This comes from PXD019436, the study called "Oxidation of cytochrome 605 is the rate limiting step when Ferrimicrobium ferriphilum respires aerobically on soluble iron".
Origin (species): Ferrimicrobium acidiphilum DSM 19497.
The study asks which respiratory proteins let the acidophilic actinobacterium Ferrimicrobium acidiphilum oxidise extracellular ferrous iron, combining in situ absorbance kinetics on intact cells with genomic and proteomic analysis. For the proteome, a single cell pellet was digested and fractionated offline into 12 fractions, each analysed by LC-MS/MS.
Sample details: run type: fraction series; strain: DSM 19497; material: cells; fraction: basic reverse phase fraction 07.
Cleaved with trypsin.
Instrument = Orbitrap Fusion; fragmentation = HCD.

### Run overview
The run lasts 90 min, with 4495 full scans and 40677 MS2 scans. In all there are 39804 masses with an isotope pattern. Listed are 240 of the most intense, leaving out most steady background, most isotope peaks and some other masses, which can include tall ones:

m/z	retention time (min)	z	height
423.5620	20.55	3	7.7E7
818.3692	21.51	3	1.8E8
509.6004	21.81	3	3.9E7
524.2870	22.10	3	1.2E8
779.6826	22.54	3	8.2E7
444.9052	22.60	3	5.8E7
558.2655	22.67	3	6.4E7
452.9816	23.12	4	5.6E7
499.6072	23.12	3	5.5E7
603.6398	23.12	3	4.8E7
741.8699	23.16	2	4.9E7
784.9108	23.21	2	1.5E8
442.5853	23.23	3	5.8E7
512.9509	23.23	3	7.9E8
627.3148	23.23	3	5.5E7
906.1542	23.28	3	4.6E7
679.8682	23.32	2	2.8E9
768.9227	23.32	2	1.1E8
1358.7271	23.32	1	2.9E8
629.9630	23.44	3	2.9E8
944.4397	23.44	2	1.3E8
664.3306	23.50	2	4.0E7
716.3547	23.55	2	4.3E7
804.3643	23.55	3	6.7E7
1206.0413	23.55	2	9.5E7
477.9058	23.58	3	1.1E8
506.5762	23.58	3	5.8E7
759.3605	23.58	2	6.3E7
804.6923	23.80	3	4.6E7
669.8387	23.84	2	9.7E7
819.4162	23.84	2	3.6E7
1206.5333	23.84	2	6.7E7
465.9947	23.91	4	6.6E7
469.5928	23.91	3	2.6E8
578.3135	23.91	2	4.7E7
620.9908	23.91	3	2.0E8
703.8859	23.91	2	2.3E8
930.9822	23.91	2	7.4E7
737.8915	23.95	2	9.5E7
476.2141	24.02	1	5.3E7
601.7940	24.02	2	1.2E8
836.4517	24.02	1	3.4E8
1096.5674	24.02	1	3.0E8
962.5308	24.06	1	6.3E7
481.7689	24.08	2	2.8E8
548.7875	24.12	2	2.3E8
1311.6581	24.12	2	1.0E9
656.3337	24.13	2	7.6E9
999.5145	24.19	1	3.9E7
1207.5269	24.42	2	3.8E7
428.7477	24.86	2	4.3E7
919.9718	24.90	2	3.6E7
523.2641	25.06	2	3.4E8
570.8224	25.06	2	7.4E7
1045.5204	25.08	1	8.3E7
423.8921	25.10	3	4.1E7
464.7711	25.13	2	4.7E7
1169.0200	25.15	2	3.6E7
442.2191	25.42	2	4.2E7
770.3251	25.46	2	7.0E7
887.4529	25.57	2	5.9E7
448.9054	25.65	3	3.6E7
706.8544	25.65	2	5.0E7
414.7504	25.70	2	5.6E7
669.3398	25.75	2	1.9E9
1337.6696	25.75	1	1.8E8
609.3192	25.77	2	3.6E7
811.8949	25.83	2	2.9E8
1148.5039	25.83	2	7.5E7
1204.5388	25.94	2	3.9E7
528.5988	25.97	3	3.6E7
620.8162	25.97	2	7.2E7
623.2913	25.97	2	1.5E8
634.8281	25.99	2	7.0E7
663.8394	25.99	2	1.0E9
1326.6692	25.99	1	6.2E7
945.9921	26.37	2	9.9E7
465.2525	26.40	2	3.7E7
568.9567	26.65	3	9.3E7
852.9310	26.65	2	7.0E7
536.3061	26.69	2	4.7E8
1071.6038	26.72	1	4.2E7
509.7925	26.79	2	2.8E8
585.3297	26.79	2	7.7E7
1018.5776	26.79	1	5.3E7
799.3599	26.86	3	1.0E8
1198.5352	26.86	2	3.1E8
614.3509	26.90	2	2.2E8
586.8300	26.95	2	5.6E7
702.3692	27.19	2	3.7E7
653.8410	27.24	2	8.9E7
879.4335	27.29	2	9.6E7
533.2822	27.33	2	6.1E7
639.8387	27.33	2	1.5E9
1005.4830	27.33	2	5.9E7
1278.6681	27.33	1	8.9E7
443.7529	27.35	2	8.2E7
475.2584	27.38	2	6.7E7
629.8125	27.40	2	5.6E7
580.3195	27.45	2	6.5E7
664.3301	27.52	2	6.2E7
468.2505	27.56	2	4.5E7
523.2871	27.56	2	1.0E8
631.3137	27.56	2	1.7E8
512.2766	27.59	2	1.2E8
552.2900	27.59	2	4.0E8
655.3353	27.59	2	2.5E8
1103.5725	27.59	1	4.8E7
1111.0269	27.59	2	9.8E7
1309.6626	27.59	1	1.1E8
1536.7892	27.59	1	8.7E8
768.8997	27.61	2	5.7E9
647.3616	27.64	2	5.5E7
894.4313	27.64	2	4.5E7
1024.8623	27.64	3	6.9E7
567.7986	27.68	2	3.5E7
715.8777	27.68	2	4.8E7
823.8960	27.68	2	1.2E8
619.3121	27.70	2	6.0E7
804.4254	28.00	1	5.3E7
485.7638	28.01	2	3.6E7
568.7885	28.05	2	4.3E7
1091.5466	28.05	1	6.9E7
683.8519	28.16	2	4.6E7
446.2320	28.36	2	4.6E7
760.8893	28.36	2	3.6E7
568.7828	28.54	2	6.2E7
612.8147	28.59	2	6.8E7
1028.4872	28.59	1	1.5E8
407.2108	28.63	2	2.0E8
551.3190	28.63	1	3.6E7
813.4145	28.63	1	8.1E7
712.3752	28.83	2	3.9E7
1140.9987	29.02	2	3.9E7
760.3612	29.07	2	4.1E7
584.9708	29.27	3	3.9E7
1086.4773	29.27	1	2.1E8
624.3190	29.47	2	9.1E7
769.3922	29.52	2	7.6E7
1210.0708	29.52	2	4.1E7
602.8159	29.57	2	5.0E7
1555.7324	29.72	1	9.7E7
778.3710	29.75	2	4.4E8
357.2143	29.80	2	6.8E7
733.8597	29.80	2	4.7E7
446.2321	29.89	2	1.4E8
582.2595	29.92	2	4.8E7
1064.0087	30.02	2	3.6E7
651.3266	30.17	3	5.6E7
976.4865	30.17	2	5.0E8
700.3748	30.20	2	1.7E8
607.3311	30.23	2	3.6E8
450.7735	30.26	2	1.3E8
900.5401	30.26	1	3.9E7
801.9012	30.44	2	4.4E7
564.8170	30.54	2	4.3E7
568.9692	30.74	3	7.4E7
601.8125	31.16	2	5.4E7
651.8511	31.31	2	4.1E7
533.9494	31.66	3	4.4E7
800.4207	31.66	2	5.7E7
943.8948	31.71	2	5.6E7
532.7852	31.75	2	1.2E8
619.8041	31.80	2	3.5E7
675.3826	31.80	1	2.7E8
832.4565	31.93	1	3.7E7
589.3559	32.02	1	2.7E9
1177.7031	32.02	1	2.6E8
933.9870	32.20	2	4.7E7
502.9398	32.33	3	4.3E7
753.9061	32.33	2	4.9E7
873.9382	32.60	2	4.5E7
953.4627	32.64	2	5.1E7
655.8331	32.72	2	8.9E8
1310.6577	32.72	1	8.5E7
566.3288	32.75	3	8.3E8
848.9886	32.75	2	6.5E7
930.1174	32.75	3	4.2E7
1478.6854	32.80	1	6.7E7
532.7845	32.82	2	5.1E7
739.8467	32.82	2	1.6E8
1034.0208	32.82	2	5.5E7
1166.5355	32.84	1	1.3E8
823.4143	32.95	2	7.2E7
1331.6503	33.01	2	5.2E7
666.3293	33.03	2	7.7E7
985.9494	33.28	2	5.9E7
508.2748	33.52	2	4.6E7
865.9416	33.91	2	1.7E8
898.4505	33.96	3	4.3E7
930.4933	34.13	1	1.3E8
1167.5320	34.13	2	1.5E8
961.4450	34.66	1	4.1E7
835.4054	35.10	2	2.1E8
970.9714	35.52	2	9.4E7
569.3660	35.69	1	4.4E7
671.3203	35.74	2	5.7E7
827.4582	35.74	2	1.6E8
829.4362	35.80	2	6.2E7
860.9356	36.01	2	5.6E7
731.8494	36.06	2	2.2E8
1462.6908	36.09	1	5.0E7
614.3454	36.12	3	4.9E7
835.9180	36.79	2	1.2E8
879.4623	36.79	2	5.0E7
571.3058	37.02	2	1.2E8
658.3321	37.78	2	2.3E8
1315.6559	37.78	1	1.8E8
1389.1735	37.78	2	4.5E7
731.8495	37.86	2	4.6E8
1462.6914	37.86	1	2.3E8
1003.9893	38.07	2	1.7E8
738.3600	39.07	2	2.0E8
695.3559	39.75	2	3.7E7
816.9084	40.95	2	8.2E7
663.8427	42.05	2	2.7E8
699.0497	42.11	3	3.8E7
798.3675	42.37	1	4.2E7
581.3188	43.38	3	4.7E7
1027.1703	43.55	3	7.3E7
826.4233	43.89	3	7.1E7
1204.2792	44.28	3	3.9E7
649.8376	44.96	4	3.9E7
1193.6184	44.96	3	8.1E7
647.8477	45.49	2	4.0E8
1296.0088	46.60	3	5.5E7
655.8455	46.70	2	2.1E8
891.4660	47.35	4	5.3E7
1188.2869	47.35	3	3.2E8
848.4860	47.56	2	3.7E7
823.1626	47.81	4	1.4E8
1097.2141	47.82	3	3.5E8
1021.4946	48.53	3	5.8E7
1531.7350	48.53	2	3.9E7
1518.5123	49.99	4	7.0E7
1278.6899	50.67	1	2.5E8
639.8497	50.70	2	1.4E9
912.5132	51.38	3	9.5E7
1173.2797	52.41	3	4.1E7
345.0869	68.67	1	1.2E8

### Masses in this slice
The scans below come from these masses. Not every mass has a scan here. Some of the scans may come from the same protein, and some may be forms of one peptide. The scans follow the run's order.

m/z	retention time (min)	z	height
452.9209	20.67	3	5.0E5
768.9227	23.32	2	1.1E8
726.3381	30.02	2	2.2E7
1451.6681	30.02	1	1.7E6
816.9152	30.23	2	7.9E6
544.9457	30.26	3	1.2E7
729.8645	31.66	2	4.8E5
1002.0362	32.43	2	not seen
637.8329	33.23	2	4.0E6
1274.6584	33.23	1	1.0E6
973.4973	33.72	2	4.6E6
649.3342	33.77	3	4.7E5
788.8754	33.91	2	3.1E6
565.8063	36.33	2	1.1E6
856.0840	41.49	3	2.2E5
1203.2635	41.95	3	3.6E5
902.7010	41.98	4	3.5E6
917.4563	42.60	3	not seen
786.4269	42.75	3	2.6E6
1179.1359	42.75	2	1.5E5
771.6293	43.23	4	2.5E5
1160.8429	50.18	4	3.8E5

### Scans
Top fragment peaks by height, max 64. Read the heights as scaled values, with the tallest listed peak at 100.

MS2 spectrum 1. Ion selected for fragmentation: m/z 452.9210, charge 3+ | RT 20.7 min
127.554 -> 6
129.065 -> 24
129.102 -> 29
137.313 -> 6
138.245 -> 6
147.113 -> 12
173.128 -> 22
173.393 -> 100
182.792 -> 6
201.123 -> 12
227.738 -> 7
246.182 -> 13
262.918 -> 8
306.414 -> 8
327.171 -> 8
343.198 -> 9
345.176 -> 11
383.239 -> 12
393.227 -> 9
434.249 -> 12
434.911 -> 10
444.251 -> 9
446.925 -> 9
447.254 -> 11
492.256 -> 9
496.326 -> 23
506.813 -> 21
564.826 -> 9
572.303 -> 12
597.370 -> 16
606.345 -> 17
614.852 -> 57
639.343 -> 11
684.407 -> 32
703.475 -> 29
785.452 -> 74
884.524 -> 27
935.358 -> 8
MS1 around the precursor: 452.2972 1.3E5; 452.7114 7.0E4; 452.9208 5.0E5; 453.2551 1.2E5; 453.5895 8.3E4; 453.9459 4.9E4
Proposed peptide: GATDKVTSTLHVK
How sure: almost certain
Source protein: YncE family protein (FEAC_11740, A0A0D8FUT1)
Fragment matches:
* 147.11 = y1
* 246.18 = y2
* 383.24 = y3
* 496.33 = y4
* 597.37 = y5
* 684.41 = y6
* 785.45 = y7
* 393.23 = y7^2+
* 884.52 = y8
* 506.81 = y9^2+
* 614.85 = y11^2+
* 129.07 = b2
* 572.30 = b6
* 129.10 = y1-H2O
* 434.25 = y8-NH3^2+
* 606.35 = y11-NH3^2+
* 446.93 = precursor-H2O^3+
* 447.25 = precursor-NH3^3+
* 173.13 = VT-CO internal
* 201.12 = VT internal
* 343.20 = DKV internal
* 345.18 = TDK internal

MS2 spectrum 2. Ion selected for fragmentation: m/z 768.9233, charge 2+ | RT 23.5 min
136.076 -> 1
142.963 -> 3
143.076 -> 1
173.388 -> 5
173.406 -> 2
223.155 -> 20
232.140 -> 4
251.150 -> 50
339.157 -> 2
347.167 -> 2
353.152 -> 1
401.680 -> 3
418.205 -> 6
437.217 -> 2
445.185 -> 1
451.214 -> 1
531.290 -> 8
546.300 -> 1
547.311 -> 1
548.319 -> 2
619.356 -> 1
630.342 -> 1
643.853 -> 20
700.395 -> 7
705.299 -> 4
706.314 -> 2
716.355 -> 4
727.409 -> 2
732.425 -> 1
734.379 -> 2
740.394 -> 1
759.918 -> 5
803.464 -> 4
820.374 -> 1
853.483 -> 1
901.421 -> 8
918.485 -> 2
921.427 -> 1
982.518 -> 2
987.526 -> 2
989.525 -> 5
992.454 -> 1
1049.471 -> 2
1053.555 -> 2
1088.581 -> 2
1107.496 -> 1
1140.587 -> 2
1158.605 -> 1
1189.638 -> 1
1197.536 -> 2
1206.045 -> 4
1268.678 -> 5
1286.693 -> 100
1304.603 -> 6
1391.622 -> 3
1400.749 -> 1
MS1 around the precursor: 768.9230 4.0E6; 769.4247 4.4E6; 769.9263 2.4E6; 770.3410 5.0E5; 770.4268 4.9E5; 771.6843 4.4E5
Proposed peptide: HLPTVADAGKIEASK
How sure: almost certain
Source protein: Uncharacterized protein (FEAC_09450, A0A0D8FVC6)
Fragment matches:
* 547.31 = y5
* 732.43 = y7
* 803.46 = y8
* 918.49 = y9
* 989.53 = y10
* 1088.58 = y11
* 1189.64 = y12
* 1286.69 = y13
* 643.85 = y13^2+
* 700.40 = y14^2+
* 251.15 = b2
* 548.32 = b5
* 619.36 = b6
* 734.38 = b7
* 1268.68 = y13-H2O
* 223.16 = a2
* 759.92 = precursor-H2O^2+

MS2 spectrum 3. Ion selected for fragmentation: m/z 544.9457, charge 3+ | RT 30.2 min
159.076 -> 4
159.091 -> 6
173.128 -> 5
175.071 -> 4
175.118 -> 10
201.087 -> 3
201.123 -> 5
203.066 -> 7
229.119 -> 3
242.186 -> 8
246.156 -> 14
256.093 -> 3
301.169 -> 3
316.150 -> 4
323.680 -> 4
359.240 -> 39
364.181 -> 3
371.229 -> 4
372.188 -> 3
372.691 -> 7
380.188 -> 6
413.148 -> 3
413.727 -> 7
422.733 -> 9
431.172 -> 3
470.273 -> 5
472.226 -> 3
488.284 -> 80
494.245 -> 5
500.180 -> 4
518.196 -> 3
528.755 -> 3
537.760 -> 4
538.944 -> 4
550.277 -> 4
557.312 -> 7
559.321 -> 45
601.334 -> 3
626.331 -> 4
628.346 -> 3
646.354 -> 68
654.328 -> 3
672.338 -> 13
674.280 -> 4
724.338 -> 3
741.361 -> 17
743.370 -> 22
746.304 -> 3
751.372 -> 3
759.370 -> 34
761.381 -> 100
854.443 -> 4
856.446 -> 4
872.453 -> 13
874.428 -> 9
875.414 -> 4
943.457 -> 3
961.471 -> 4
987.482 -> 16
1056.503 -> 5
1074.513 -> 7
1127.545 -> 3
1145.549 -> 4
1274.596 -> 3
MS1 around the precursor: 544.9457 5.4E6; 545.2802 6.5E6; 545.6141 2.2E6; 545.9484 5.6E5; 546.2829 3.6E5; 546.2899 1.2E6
Proposed peptide: LKEWDSLDSAELAR
How sure: almost certain
Source protein: Long-chain-fatty-acid--CoA ligase (FEAC_01680, A0A0D8FYC7)
Fragment matches:
* 175.12 = y1
* 246.16 = y2
* 359.24 = y3
* 488.28 = y4
* 559.32 = y5
* 646.35 = y6
* 323.68 = y6^2+
* 761.38 = y7
* 242.19 = b2
* 371.23 = b3
* 557.31 = b4
* 672.34 = b5
* 759.37 = b6
* 380.19 = b6^2+
* 872.45 = b7
* 987.48 = b8
* 494.25 = b8^2+
* 1074.51 = b9
* 537.76 = b9^2+
* 1145.55 = b10
* 1274.60 = b11
* 470.27 = y4-H2O
* 628.35 = y6-H2O
* 743.37 = y7-H2O
* 372.19 = y7-H2O^2+
* 856.45 = y8-H2O
* 751.37 = y13-H2O^2+
* 654.33 = b5-H2O
* 741.36 = b6-H2O
* 854.44 = b7-H2O
* 1056.50 = b9-H2O
* 528.76 = b9-H2O^2+
* 1127.55 = b10-H2O
* 538.94 = precursor-H2O^3+
* 159.08 = SA internal
* 173.13 = SL-CO internal
* 175.07 = DS-CO internal
* 201.09 = AE internal
* 201.12 = SL internal
* 203.07 = DS internal
* 229.12 = LD internal
* 316.15 = DSL internal
* 159.09 = Imm-W

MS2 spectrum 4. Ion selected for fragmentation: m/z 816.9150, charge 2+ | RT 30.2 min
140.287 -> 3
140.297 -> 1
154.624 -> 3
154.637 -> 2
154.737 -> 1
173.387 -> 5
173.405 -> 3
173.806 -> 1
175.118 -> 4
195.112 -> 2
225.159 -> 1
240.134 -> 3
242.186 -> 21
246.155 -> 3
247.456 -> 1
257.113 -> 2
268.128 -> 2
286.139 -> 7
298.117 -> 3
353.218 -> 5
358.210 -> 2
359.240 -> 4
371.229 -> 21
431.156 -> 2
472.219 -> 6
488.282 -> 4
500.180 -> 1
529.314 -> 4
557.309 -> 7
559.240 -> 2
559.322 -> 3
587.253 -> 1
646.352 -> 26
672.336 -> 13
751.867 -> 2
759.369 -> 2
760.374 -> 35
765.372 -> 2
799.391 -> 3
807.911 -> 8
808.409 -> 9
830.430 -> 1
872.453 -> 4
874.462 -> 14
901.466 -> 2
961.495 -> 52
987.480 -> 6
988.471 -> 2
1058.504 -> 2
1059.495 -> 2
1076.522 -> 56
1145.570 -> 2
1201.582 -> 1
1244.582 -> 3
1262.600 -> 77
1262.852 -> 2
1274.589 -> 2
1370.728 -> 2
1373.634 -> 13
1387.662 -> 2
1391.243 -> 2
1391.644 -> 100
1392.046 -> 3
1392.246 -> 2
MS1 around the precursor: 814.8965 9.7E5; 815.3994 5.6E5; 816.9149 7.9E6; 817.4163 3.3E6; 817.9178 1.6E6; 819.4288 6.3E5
Same neutral mass as scan 3, at another charge and at about the same time. Shared peaks include that scan's b8, b11, y1, y2, y3, y4, y5 and y6.
Proposed peptide: LKEWDSLDSAELAR
How sure: almost certain
Source protein: Long-chain-fatty-acid--CoA ligase (FEAC_01680, A0A0D8FYC7)
Fragment matches:
* 175.12 = y1
* 246.16 = y2
* 359.24 = y3
* 488.28 = y4
* 559.32 = y5
* 646.35 = y6
* 874.46 = y8
* 961.50 = y9
* 1076.52 = y10
* 1262.60 = y11
* 1391.64 = y12
* 760.37 = y13^2+
* 242.19 = b2
* 371.23 = b3
* 557.31 = b4
* 672.34 = b5
* 759.37 = b6
* 872.45 = b7
* 987.48 = b8
* 1274.59 = b11
* 1387.66 = b12
* 1058.50 = y10-H2O
* 1059.50 = y10-NH3
* 1244.58 = y11-H2O
* 1373.63 = y12-H2O
* 751.87 = y13-NH3^2+
* 225.16 = b2-NH3
* 353.22 = b3-H2O
* 529.31 = a4
* 807.91 = precursor-H2O^2+
* 808.41 = precursor-NH3^2+
* 431.16 = EWD internal

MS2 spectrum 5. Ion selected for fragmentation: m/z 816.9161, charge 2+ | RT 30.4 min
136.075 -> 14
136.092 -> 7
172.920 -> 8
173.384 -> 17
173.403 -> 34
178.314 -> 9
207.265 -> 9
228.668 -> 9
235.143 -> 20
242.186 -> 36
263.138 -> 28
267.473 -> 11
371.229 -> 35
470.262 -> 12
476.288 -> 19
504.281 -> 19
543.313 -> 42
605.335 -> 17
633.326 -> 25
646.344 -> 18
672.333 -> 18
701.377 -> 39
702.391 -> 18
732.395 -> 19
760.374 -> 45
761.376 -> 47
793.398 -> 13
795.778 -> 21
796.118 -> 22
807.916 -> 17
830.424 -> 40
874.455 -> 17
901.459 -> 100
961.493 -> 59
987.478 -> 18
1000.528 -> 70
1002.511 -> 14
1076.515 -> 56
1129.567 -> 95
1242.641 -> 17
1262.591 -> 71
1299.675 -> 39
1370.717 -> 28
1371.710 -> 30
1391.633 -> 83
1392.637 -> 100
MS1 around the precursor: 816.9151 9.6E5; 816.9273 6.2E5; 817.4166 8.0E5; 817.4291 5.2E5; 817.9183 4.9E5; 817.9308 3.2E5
The same precursor as scan 4 and at about the same time. The peaks in common include that scan's b8, y6, y8, y9, y10, y11, y12 and y13^2+.
Proposed peptide: LKEWDSLDSAELAR
How sure: almost certain
Source protein: Long-chain-fatty-acid--CoA ligase (FEAC_01680, A0A0D8FYC7)
Fragment matches:
* 646.34 = y6
* 761.38 = y7
* 874.46 = y8
* 961.49 = y9
* 1076.52 = y10
* 1262.59 = y11
* 1391.63 = y12
* 760.37 = y13^2+
* 242.19 = b2
* 371.23 = b3
* 672.33 = b5
* 987.48 = b8
* 807.92 = precursor-H2O^2+
* 1392.64 = y12 13C

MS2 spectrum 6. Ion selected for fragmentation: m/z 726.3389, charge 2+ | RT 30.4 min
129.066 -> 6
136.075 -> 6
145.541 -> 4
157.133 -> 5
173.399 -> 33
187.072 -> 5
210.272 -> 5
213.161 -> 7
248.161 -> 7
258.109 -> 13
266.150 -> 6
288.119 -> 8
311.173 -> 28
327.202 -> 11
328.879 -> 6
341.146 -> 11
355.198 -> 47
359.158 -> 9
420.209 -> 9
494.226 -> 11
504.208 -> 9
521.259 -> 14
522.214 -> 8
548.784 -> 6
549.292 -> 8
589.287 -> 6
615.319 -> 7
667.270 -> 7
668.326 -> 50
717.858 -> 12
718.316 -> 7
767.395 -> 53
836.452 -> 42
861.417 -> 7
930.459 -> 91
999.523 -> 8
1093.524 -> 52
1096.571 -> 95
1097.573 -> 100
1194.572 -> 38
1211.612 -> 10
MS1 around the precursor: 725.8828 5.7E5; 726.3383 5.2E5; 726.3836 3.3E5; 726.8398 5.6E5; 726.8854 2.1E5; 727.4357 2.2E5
Proposed peptide: AGQ(deam)TYYVFTGDTK
How sure: highly likely
Source protein: Lipoprotein with Yx(FWY)xxD motif (FEAC_16380, A0A0D8FTF1)
Fragment matches:
* 248.16 = y2
* 420.21 = y4
* 521.26 = y5
* 668.33 = y6
* 767.40 = y7
* 930.46 = y8
* 1093.52 = y9
* 1194.57 = y10
* 129.07 = b2
* 258.11 = b3
* 359.16 = b4
* 341.15 = b4-H2O
* 504.21 = b5-H2O
* 667.27 = b6-H2O
* 187.07 = GQ(deam) internal
* 288.12 = GQ(deam)T internal
* 136.08 = Imm-Y

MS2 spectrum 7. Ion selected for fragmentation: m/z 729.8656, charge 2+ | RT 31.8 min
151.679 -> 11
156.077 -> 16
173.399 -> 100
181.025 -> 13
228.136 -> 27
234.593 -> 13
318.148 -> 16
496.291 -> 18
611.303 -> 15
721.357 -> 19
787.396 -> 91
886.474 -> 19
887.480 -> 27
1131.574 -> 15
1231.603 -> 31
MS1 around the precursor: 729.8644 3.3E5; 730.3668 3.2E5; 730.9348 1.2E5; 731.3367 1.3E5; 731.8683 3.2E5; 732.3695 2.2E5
Proposed peptide: LNTDEVQYIVQH
How sure: highly likely
Source protein: Long-chain-fatty-acid--CoA ligase (FEAC_01680, A0A0D8FYC7)
Fragment matches:
* 156.08 = y1
* 496.29 = y4
* 886.47 = y7
* 1231.60 = y10
* 228.14 = b2
* 721.36 = precursor-NH3^2+

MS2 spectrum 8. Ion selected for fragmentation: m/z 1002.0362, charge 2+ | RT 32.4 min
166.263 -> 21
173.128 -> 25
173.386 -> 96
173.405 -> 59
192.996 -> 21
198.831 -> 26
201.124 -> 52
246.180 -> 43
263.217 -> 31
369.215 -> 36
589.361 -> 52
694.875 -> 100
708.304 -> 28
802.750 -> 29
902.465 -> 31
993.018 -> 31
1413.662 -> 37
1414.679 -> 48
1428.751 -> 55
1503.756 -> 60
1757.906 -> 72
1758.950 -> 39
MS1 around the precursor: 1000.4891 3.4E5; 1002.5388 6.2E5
Proposed peptide: TVSVIN(deam)GATDRVVDTIDVK
How sure: highly likely
Source protein: YncE family protein (FEAC_11740, A0A0D8FUT1)
Fragment matches:
* 246.18 = y2
* 694.88 = y13^2+
* 1503.76 = y14
* 201.12 = b2
* 1428.75 = b14
* 1757.91 = b17
* 369.22 = b4-H2O
* 173.13 = a2
* 993.02 = precursor-H2O^2+

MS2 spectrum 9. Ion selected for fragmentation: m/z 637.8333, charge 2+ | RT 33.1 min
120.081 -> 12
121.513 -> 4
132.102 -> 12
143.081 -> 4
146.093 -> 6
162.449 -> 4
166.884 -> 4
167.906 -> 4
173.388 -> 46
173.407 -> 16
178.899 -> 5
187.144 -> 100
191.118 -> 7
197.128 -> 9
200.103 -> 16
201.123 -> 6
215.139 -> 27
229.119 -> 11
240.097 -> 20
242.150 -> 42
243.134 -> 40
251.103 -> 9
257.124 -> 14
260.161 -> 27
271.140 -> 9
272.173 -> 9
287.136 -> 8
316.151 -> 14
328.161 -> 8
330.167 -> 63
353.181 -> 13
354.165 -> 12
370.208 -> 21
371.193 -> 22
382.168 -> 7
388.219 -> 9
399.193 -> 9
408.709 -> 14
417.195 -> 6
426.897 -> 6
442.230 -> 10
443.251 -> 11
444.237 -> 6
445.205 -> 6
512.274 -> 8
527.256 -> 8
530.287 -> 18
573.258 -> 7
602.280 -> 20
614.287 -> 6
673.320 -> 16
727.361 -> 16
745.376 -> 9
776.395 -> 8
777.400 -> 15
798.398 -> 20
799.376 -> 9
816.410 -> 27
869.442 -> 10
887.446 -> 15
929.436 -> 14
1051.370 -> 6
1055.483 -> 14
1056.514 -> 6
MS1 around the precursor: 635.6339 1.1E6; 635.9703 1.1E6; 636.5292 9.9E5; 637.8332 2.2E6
Proposed peptide: TIDLSSQAAQQL
How sure: almost certain
Source protein: YncE family protein (FEAC_11740, A0A0D8FUT1)
Fragment matches:
* 132.10 = y1
* 260.16 = y2
* 388.22 = y3
* 215.14 = b2
* 330.17 = b3
* 443.25 = b4
* 530.29 = b5
* 745.38 = b7
* 816.41 = b8
* 887.45 = b9
* 242.15 = y2-H2O
* 243.13 = y2-NH3
* 370.21 = y3-H2O
* 371.19 = y3-NH3
* 442.23 = y4-NH3
* 197.13 = b2-H2O
* 512.27 = b5-H2O
* 727.36 = b7-H2O
* 798.40 = b8-H2O
* 799.38 = b8-NH3
* 869.44 = b9-H2O
* 187.14 = a2
* 143.08 = AA internal
* 200.10 = QA internal
* 201.12 = LS internal
* 229.12 = ID internal
* 257.12 = QQ internal
* 271.14 = QAA internal
* 287.14 = SQA internal
* 316.15 = DLS internal
* 328.16 = AQQ internal

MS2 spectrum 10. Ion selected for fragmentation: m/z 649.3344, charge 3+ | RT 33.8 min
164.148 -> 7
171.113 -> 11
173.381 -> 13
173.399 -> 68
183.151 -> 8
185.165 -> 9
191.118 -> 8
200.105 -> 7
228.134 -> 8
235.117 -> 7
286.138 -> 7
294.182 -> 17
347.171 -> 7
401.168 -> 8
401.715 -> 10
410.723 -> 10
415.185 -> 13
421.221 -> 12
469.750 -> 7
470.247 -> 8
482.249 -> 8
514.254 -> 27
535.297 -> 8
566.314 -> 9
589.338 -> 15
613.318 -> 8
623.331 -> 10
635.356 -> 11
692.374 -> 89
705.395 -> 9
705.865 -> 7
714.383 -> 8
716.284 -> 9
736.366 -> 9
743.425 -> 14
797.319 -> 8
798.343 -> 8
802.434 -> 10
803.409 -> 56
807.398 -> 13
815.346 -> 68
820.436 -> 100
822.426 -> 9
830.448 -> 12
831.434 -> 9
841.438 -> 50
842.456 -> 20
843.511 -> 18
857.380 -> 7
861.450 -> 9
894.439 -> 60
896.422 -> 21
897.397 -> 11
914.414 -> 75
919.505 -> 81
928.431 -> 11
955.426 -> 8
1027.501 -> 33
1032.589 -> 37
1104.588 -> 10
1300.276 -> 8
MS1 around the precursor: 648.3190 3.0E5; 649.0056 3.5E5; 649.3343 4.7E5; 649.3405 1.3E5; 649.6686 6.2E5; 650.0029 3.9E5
Proposed peptide: VAEDVDGEVLVQGNQVFK
How sure: almost certain
Source protein: Long-chain-fatty-acid--CoA ligase (FEAC_01680, A0A0D8FYC7)
Fragment matches:
* 294.18 = y2
* 635.36 = y5
* 692.37 = y6
* 820.44 = y7
* 410.72 = y7^2+
* 919.51 = y8
* 1032.59 = y9
* 171.11 = b2
* 415.19 = b4
* 514.25 = b5
* 815.35 = b8
* 914.41 = b9
* 1027.50 = b10
* 803.41 = y7-NH3
* 228.13 = VQ internal
* 401.17 = VDGE internal
Probable co-eluting peptide: AFPHIFQPLSAM(ox)NSQIK, charge 3, m/z 649.01; its peaks: b5 566.31, y6 736.37, b7 841.44, y8 894.44

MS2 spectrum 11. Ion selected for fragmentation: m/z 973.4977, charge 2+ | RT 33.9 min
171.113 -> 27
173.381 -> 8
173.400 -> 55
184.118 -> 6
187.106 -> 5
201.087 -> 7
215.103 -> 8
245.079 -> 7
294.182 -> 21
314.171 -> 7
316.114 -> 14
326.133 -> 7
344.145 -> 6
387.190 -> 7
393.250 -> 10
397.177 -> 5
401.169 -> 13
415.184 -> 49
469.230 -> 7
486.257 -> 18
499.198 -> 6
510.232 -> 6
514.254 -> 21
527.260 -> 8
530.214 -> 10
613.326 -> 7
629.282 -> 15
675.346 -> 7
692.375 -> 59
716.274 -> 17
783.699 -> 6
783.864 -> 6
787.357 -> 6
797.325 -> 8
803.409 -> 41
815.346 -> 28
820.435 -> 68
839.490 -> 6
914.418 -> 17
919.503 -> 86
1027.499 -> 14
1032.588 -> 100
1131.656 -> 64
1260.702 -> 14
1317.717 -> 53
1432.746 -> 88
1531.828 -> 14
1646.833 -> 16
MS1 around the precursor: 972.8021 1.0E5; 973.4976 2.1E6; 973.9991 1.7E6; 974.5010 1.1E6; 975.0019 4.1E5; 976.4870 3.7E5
The same neutral mass as scan 10, at another charge and at about the same time. Recurring here: that scan's b8, b9, b10, y2, y6, y7, y8 and y9.
Proposed peptide: VAEDVDGEVLVQGNQVFK
How sure: almost certain
Source protein: Long-chain-fatty-acid--CoA ligase (FEAC_01680, A0A0D8FYC7)
Fragment matches:
* 294.18 = y2
* 393.25 = y3
* 692.38 = y6
* 820.44 = y7
* 919.50 = y8
* 1032.59 = y9
* 1131.66 = y10
* 1260.70 = y11
* 1317.72 = y12
* 1432.75 = y13
* 1531.83 = y14
* 1646.83 = y15
* 171.11 = b2
* 415.18 = b4
* 514.25 = b5
* 629.28 = b6
* 815.35 = b8
* 914.42 = b9
* 1027.50 = b10
* 675.35 = y6-NH3
* 803.41 = y7-NH3
* 397.18 = b4-H2O
* 387.19 = a4
* 486.26 = a5
* 201.09 = AE internal
* 215.10 = DV internal
* 245.08 = ED internal
* 316.11 = AED internal
* 326.13 = EDV-H2O internal
* 344.15 = EDV internal
* 401.17 = VDGE internal

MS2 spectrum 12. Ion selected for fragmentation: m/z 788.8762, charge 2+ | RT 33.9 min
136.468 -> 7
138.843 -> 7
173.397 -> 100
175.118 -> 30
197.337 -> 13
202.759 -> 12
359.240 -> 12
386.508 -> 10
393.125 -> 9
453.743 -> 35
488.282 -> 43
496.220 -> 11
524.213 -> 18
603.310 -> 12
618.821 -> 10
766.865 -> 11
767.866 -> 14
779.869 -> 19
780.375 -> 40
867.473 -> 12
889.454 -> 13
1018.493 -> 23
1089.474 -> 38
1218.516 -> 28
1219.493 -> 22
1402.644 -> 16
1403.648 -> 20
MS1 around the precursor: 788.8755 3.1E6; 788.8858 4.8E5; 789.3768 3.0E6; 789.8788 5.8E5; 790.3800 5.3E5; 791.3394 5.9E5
Proposed peptide: C(pyrocam)PTSIEFRDELAR
How sure: less likely
Source protein: Long-chain-fatty-acid--CoA ligase (FEAC_01680, A0A0D8FYC7), if the peptide is right
Fragment matches:
* 175.12 = y1
* 359.24 = y3
* 488.28 = y4
* 603.31 = y5
* 453.74 = y7^2+
* 1089.47 = b9
* 1218.52 = b10
* 1402.64 = b12
* 889.45 = y7-NH3
* 1018.49 = y8-NH3
* 524.21 = b5-H2O
* 779.87 = precursor-H2O^2+
* 780.38 = precursor-NH3^2+
* 1403.65 = b12 13C

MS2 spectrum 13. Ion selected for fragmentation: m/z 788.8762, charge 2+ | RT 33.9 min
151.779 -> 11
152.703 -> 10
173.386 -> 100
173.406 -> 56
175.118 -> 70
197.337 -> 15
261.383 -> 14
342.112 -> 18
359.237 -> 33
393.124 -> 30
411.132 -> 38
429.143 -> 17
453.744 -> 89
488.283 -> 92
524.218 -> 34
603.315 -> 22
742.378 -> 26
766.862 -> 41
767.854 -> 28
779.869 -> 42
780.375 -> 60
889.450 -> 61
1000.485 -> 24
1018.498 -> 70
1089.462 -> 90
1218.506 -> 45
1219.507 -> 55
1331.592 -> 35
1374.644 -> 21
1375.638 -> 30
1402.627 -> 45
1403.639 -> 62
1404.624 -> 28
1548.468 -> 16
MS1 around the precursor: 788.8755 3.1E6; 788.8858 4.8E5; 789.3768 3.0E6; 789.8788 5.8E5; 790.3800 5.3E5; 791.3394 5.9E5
Proposed peptide: C(pyrocam)PTSIEFRDELAR
How sure: more likely than not
Source protein: Long-chain-fatty-acid--CoA ligase (FEAC_01680, A0A0D8FYC7), if the peptide is right
Fragment matches:
* 175.12 = y1
* 359.24 = y3
* 488.28 = y4
* 603.32 = y5
* 453.74 = y7^2+
* 342.11 = b3
* 429.14 = b4
* 1089.46 = b9
* 1218.51 = b10
* 1331.59 = b11
* 1402.63 = b12
* 742.38 = y6-NH3
* 889.45 = y7-NH3
* 1018.50 = y8-NH3
* 411.13 = b4-H2O
* 524.22 = b5-H2O
* 779.87 = precursor-H2O^2+
* 780.38 = precursor-H2O^2+ 13C
* 1219.51 = b10 13C
* 1403.64 = b12 13C

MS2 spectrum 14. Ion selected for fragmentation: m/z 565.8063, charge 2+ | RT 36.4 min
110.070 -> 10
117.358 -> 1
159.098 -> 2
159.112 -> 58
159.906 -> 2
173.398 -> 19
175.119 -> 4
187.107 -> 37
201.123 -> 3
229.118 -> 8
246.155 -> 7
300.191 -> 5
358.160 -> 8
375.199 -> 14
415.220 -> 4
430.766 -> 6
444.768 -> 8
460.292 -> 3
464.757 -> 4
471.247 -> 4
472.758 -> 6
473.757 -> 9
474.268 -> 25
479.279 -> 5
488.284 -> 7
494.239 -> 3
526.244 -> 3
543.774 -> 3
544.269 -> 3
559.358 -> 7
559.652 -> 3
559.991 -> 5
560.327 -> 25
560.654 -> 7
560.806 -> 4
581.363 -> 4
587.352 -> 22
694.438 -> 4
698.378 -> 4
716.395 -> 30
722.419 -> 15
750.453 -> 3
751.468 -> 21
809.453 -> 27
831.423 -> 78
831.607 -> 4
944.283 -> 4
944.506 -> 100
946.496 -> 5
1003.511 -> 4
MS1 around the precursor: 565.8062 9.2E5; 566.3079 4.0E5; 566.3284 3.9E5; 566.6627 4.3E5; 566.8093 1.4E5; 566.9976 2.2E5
Proposed peptide: SVLDQ(deam)LVEAR
How sure: almost certain
Source protein: MarR family protein (FEAC_28320, A0A0D8FT45)
Fragment matches:
* 175.12 = y1
* 246.16 = y2
* 375.20 = y3
* 474.27 = y4
* 587.35 = y5
* 716.40 = y6
* 831.42 = y7
* 944.51 = y8
* 472.76 = y8^2+
* 187.11 = b2
* 300.19 = b3
* 415.22 = b4
* 544.27 = b5
* 698.38 = y6-H2O
* 526.24 = b5-H2O
* 159.11 = a2
* 201.12 = LD-CO internal
* 229.12 = LD internal
* 358.16 = LDQ(deam) internal
* 471.25 = LDQ(deam)L internal

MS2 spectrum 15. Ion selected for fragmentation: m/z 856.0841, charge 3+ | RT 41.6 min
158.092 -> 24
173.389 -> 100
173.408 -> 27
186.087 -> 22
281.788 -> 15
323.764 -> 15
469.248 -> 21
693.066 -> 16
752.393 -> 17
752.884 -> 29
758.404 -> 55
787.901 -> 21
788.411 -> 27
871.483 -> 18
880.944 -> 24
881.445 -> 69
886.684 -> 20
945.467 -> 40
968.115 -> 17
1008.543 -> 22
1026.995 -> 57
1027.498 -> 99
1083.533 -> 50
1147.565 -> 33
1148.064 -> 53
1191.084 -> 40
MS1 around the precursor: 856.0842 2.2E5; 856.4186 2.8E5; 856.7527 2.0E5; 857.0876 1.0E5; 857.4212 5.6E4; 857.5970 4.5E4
Proposed peptide: NASGALYEWAGGYAFHLPTVADAGK
How sure: highly likely
Source protein: Uncharacterized protein (FEAC_09450, A0A0D8FVC6)
Fragment matches:
* 758.40 = y8
* 871.48 = y9
* 1008.54 = y10
* 752.39 = y15^2+
* 787.90 = y16^2+
* 880.94 = y17^2+
* 945.47 = y18^2+
* 1027.00 = y19^2+
* 1083.53 = y20^2+
* 1147.57 = y22^2+
* 1191.08 = y23^2+
* 186.09 = b2
* 158.09 = a2
* 1027.50 = y19^2+ 13C
* 1148.06 = y22^2+ 13C

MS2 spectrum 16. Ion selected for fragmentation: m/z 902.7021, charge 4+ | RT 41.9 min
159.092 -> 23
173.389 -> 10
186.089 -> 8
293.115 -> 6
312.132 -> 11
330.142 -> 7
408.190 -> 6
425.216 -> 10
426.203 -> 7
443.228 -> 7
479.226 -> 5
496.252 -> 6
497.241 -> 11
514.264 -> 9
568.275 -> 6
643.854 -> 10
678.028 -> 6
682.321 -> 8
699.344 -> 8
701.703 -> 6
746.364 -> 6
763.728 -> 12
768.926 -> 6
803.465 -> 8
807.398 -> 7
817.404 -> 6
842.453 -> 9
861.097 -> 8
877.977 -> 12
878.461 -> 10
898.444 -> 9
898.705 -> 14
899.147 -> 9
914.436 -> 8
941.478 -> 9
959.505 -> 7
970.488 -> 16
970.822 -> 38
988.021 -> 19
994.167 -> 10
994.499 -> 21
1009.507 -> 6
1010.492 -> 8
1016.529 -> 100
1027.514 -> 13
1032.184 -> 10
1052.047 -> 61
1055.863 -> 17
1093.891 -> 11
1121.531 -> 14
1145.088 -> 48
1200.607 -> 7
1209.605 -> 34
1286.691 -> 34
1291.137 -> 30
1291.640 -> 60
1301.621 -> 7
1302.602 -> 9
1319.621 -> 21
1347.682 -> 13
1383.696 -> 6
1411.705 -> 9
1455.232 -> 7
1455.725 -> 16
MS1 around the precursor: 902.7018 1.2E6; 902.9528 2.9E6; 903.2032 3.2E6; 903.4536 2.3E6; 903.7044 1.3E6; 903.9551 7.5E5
Compared with scan 2, the neutral mass is about 2070.95 Da heavier. The peaks in common include that scan's y8, y13 and y13^2+.
Proposed peptide: ANGSIANASGALYEWAGGYAFHLPTVADAGKIEASK
How sure: almost certain
Source protein: Uncharacterized protein (FEAC_09450, A0A0D8FVC6)
Fragment matches:
* 803.47 = y8
* 1286.69 = y13
* 643.85 = y13^2+
* 768.93 = y15^2+
* 842.45 = y16^2+
* 877.98 = y17^2+
* 959.51 = y18^2+
* 988.02 = y19^2+
* 1016.53 = y20^2+
* 678.03 = y20^3+
* 1052.05 = y21^2+
* 701.70 = y21^3+
* 1145.09 = y22^2+
* 763.73 = y22^3+
* 1209.61 = y23^2+
* 1291.14 = y24^2+
* 861.10 = y24^3+
* 1347.68 = y25^2+
* 1411.71 = y27^2+
* 941.48 = y27^3+
* 1455.23 = y28^2+
* 970.49 = y28^3+
* 994.17 = y29^3+
* 1032.18 = y30^3+
* 1055.86 = y31^3+
* 186.09 = b2
* 330.14 = b4
* 443.23 = b5
* 514.26 = b6
* 699.34 = b8
* 914.44 = b11
* 1027.51 = b12
* 1319.62 = b14
* 1200.61 = y23-H2O^2+
* 312.13 = b4-H2O
* 425.22 = b5-H2O
* 426.20 = b5-NH3
* 496.25 = b6-H2O
* 497.24 = b6-NH3
* 682.32 = b8-NH3
* 1009.51 = b12-H2O
* 1010.49 = b12-NH3
* 1301.62 = b14-H2O
* 1302.60 = b14-NH3
* 898.44 = precursor-NH3^4+
* 293.12 = YE internal
* 159.09 = Imm-W
* 970.82 = y28^3+ 13C
* 994.50 = y29^3+ 13C
* 1291.64 = y24^2+ 13C
* 1455.73 = y28^2+ 13C

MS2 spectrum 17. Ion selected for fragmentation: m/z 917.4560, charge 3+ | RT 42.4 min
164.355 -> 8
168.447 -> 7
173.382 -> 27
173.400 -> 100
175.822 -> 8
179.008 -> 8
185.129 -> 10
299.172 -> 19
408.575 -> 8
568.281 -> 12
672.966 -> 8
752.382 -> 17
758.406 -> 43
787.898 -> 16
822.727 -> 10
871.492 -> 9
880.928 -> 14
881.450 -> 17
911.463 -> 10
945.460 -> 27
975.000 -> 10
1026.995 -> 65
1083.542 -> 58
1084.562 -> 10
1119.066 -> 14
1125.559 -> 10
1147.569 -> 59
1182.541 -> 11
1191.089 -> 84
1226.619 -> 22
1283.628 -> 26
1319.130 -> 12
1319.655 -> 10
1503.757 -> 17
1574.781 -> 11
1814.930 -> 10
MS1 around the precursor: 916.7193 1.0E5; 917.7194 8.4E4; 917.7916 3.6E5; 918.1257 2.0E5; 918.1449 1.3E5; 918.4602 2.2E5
Relative to scan 15, the neutral mass is about 184.12 Da heavier. Recurring here: scan 15's y15^2+, y16^2+, y17^2+, y18^2+, y19^2+, y20^2+, y22^2+ and y23^2+.
Proposed peptide: IANASGALYEWAGGYAFHLPTVADAGK
How sure: almost certain
Source protein: Uncharacterized protein (FEAC_09450, A0A0D8FVC6)
Fragment matches:
* 758.41 = y8
* 871.49 = y9
* 1503.76 = y15
* 752.38 = y15^2+
* 1574.78 = y16
* 787.90 = y16^2+
* 880.93 = y17^2+
* 945.46 = y18^2+
* 1027.00 = y19^2+
* 1083.54 = y20^2+
* 1119.07 = y21^2+
* 1147.57 = y22^2+
* 1191.09 = y23^2+
* 1226.62 = y24^2+
* 1283.63 = y25^2+
* 1319.13 = y26^2+
* 185.13 = b2
* 299.17 = b3
* 568.28 = b7-NH3
* 911.46 = precursor-H2O^3+

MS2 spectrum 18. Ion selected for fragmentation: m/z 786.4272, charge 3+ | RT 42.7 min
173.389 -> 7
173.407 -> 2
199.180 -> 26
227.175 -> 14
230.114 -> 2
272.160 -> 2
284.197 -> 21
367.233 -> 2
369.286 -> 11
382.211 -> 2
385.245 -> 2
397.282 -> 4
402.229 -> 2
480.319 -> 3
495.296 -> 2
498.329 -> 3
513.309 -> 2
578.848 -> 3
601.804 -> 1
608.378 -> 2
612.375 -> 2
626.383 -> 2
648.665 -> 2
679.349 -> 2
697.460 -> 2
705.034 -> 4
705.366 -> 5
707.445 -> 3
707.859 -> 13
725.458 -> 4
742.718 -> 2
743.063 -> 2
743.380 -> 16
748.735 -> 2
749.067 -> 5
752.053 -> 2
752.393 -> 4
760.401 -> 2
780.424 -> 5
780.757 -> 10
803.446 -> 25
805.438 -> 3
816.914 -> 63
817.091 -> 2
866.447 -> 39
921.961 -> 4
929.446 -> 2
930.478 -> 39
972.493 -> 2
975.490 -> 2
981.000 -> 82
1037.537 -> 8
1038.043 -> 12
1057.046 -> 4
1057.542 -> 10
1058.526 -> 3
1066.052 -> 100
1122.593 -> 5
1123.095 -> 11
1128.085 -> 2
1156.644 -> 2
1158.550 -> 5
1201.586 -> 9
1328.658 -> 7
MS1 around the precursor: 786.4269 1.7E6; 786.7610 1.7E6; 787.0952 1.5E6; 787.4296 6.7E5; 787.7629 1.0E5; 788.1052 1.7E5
Proposed peptide: LLGLTQVFAGRPEGDPMSSLLR
How sure: almost certain
Source protein: SCP-2 sterol transfer family protein (FEAC_06180, A0A0D8FW49)
Fragment matches:
* 803.45 = y7
* 402.23 = y7^2+
* 975.49 = y9
* 1201.59 = y11
* 679.35 = y12^2+
* 707.86 = y13^2+
* 743.38 = y14^2+
* 816.91 = y15^2+
* 866.45 = y16^2+
* 930.48 = y17^2+
* 981.00 = y18^2+
* 1037.54 = y19^2+
* 1066.05 = y20^2+
* 1122.59 = y21^2+
* 748.74 = y21^3+
* 227.18 = b2
* 284.20 = b3
* 397.28 = b4
* 498.33 = b5
* 626.38 = b6
* 725.46 = b7
* 578.85 = b11^2+
* 921.96 = y17-NH3^2+
* 972.49 = y18-NH3^2+
* 1057.05 = y20-H2O^2+
* 1057.54 = y20-NH3^2+
* 480.32 = b5-H2O
* 608.38 = b6-H2O
* 707.45 = b7-H2O
* 199.18 = a2
* 369.29 = a4
* 697.46 = a7
* 780.42 = precursor-H2O^3+
* 780.76 = precursor-NH3^3+
* 230.11 = TQ internal
* 272.16 = GLT internal
* 385.25 = LGLT internal
* 749.07 = y21^3+ 13C
* 1038.04 = y19^2+ 13C
* 1123.10 = y21^2+ 13C

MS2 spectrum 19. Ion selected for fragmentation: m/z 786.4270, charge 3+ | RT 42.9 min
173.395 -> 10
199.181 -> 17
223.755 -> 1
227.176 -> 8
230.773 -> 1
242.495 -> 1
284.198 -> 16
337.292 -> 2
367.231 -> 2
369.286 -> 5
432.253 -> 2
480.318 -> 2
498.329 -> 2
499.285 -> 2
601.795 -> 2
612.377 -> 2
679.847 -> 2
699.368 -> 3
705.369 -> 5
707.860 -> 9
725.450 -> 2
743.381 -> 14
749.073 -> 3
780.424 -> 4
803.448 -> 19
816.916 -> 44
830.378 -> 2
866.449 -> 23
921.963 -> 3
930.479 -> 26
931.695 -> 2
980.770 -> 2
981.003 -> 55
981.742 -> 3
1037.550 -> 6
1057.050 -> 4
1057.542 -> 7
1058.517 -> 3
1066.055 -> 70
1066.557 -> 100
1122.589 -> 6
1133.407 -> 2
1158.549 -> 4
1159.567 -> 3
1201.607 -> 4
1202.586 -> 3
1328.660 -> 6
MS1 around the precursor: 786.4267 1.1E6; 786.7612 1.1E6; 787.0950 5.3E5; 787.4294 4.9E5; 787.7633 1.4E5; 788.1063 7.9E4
Same precursor as scan 18 and at about the same time. The peaks in common include that scan's y14^2+, y15^2+, y16^2+, y17^2+, y18^2+, y19^2+, y20^2+ and y21^2+.
Proposed peptide: LLGLTQVFAGRPEGDPMSSLLR
How sure: almost certain
Source protein: SCP-2 sterol transfer family protein (FEAC_06180, A0A0D8FW49)
Fragment matches:
* 803.45 = y7
* 707.86 = y13^2+
* 743.38 = y14^2+
* 816.92 = y15^2+
* 866.45 = y16^2+
* 930.48 = y17^2+
* 981.00 = y18^2+
* 1037.55 = y19^2+
* 1066.06 = y20^2+
* 1122.59 = y21^2+
* 227.18 = b2
* 284.20 = b3
* 498.33 = b5
* 921.96 = y17-NH3^2+
* 1057.05 = y20-H2O^2+
* 1057.54 = y20-NH3^2+
* 480.32 = b5-H2O
* 199.18 = a2
* 780.42 = precursor-H2O^3+
* 1066.56 = y20^2+ 13C

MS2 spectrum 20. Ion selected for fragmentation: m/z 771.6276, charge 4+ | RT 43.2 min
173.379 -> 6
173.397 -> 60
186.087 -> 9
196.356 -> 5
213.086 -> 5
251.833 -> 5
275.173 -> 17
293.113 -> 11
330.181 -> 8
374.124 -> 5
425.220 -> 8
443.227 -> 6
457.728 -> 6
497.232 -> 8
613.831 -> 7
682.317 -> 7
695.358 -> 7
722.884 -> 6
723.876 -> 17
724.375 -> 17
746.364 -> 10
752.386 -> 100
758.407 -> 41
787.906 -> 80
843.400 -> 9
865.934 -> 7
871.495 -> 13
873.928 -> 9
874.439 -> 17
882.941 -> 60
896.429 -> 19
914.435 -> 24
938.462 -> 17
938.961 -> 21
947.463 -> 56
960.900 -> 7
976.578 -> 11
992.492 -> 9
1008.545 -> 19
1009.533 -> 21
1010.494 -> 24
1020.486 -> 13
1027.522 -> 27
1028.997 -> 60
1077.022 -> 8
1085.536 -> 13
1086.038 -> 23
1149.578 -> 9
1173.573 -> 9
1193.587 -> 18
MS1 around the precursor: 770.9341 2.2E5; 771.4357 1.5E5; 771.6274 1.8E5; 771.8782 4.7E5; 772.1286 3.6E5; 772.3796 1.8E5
Relative to scan 17, this peptide measures about 333.14 Da heavier. The peaks in common include scan 17's y8, y9, y15^2+ and y16^2+.
Proposed peptide: ANGSIANASGALYEW(kyn)AGGYAFHLPTVADAGK
How sure: highly likely
Source protein: Uncharacterized protein (FEAC_09450, A0A0D8FVC6)
Fragment matches:
* 275.17 = y3
* 758.41 = y8
* 871.50 = y9
* 1008.55 = y10
* 613.83 = y12^2+
* 695.36 = y13^2+
* 723.88 = y14^2+
* 752.39 = y15^2+
* 787.91 = y16^2+
* 882.94 = y17^2+
* 947.46 = y18^2+
* 1029.00 = y19^2+
* 1085.54 = y20^2+
* 1149.58 = y22^2+
* 186.09 = b2
* 443.23 = b5
* 843.40 = b10
* 914.44 = b11
* 1027.52 = b12
* 873.93 = y17-H2O^2+
* 938.46 = y18-H2O^2+
* 938.96 = y18-NH3^2+
* 1020.49 = y19-NH3^2+
* 1077.02 = y20-NH3^2+
* 425.22 = b5-H2O
* 497.23 = b6-NH3
* 682.32 = b8-NH3
* 896.43 = b11-H2O
* 1010.49 = b12-NH3
* 293.11 = YE internal
* 724.38 = y14^2+ 13C
* 1086.04 = y20^2+ 13C

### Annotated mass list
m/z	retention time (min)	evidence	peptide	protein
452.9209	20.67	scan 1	GATDKVTSTLHVK	YncE family protein (A0A0D8FUT1)
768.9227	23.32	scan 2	HLPTVADAGKIEASK	Uncharacterized protein (A0A0D8FVC6)
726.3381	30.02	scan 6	AGQ(deam)TYYVFTGDTK	Lipoprotein with Yx(FWY)xxD motif (A0A0D8FTF1)
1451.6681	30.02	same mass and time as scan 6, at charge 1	AGQ(deam)TYYVFTGDTK	Lipoprotein with Yx(FWY)xxD motif (A0A0D8FTF1)
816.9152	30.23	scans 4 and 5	LKEWDSLDSAELAR	Long-chain-fatty-acid--CoA ligase (A0A0D8FYC7)
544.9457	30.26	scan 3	LKEWDSLDSAELAR	Long-chain-fatty-acid--CoA ligase (A0A0D8FYC7)
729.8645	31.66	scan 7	LNTDEVQYIVQH	Long-chain-fatty-acid--CoA ligase (A0A0D8FYC7)
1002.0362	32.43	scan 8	TVSVIN(deam)GATDRVVDTIDVK	YncE family protein (A0A0D8FUT1)
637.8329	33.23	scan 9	TIDLSSQAAQQL	YncE family protein (A0A0D8FUT1)
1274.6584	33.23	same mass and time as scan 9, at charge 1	TIDLSSQAAQQL	YncE family protein (A0A0D8FUT1)
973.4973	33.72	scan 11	VAEDVDGEVLVQGNQVFK	Long-chain-fatty-acid--CoA ligase (A0A0D8FYC7)
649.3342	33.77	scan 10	VAEDVDGEVLVQGNQVFK	Long-chain-fatty-acid--CoA ligase (A0A0D8FYC7)
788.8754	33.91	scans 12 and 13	C(pyrocam)PTSIEFRDELAR (uncertain)	Long-chain-fatty-acid--CoA ligase (A0A0D8FYC7), if the peptide is right
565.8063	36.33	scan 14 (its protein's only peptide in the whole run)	SVLDQ(deam)LVEAR	MarR family protein (A0A0D8FT45) (rests on one peptide)
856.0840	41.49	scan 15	NASGALYEWAGGYAFHLPTVADAGK	Uncharacterized protein (A0A0D8FVC6)
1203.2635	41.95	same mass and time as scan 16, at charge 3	ANGSIANASGALYEWAGGYAFHLPTVADAGKIEASK	Uncharacterized protein (A0A0D8FVC6)
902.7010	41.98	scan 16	ANGSIANASGALYEWAGGYAFHLPTVADAGKIEASK	Uncharacterized protein (A0A0D8FVC6)
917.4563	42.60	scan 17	IANASGALYEWAGGYAFHLPTVADAGK	Uncharacterized protein (A0A0D8FVC6)
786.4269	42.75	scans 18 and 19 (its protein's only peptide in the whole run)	LLGLTQVFAGRPEGDPMSSLLR	SCP-2 sterol transfer family protein (A0A0D8FW49) (rests on one peptide)
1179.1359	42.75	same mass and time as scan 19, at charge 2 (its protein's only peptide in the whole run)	LLGLTQVFAGRPEGDPMSSLLR	SCP-2 sterol transfer family protein (A0A0D8FW49) (rests on one peptide)
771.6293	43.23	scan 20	ANGSIANASGALYEW(kyn)AGGYAFHLPTVADAGK	Uncharacterized protein (A0A0D8FVC6)
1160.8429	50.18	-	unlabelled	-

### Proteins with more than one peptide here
- Scans 1, 8 and 9: 3 peptides of YncE family protein (FEAC_11740, A0A0D8FUT1). These scans cover residues 119-137, 226-237 and 295-307 of its 392 residues.
- Scans 2, 15, 16, 17 and 20: 5 peptides of Uncharacterized protein (FEAC_09450, A0A0D8FVC6). These scans cover residues 639-674 of its 888 residues.
- Scans 3, 4, 5, 7, 10 and 11: 3 peptides of Long-chain-fatty-acid--CoA ligase (FEAC_01680, A0A0D8FYC7). These scans cover residues 95-106, 325-338 and 352-369 of its 515 residues. Scans 12 and 13 may belong here too.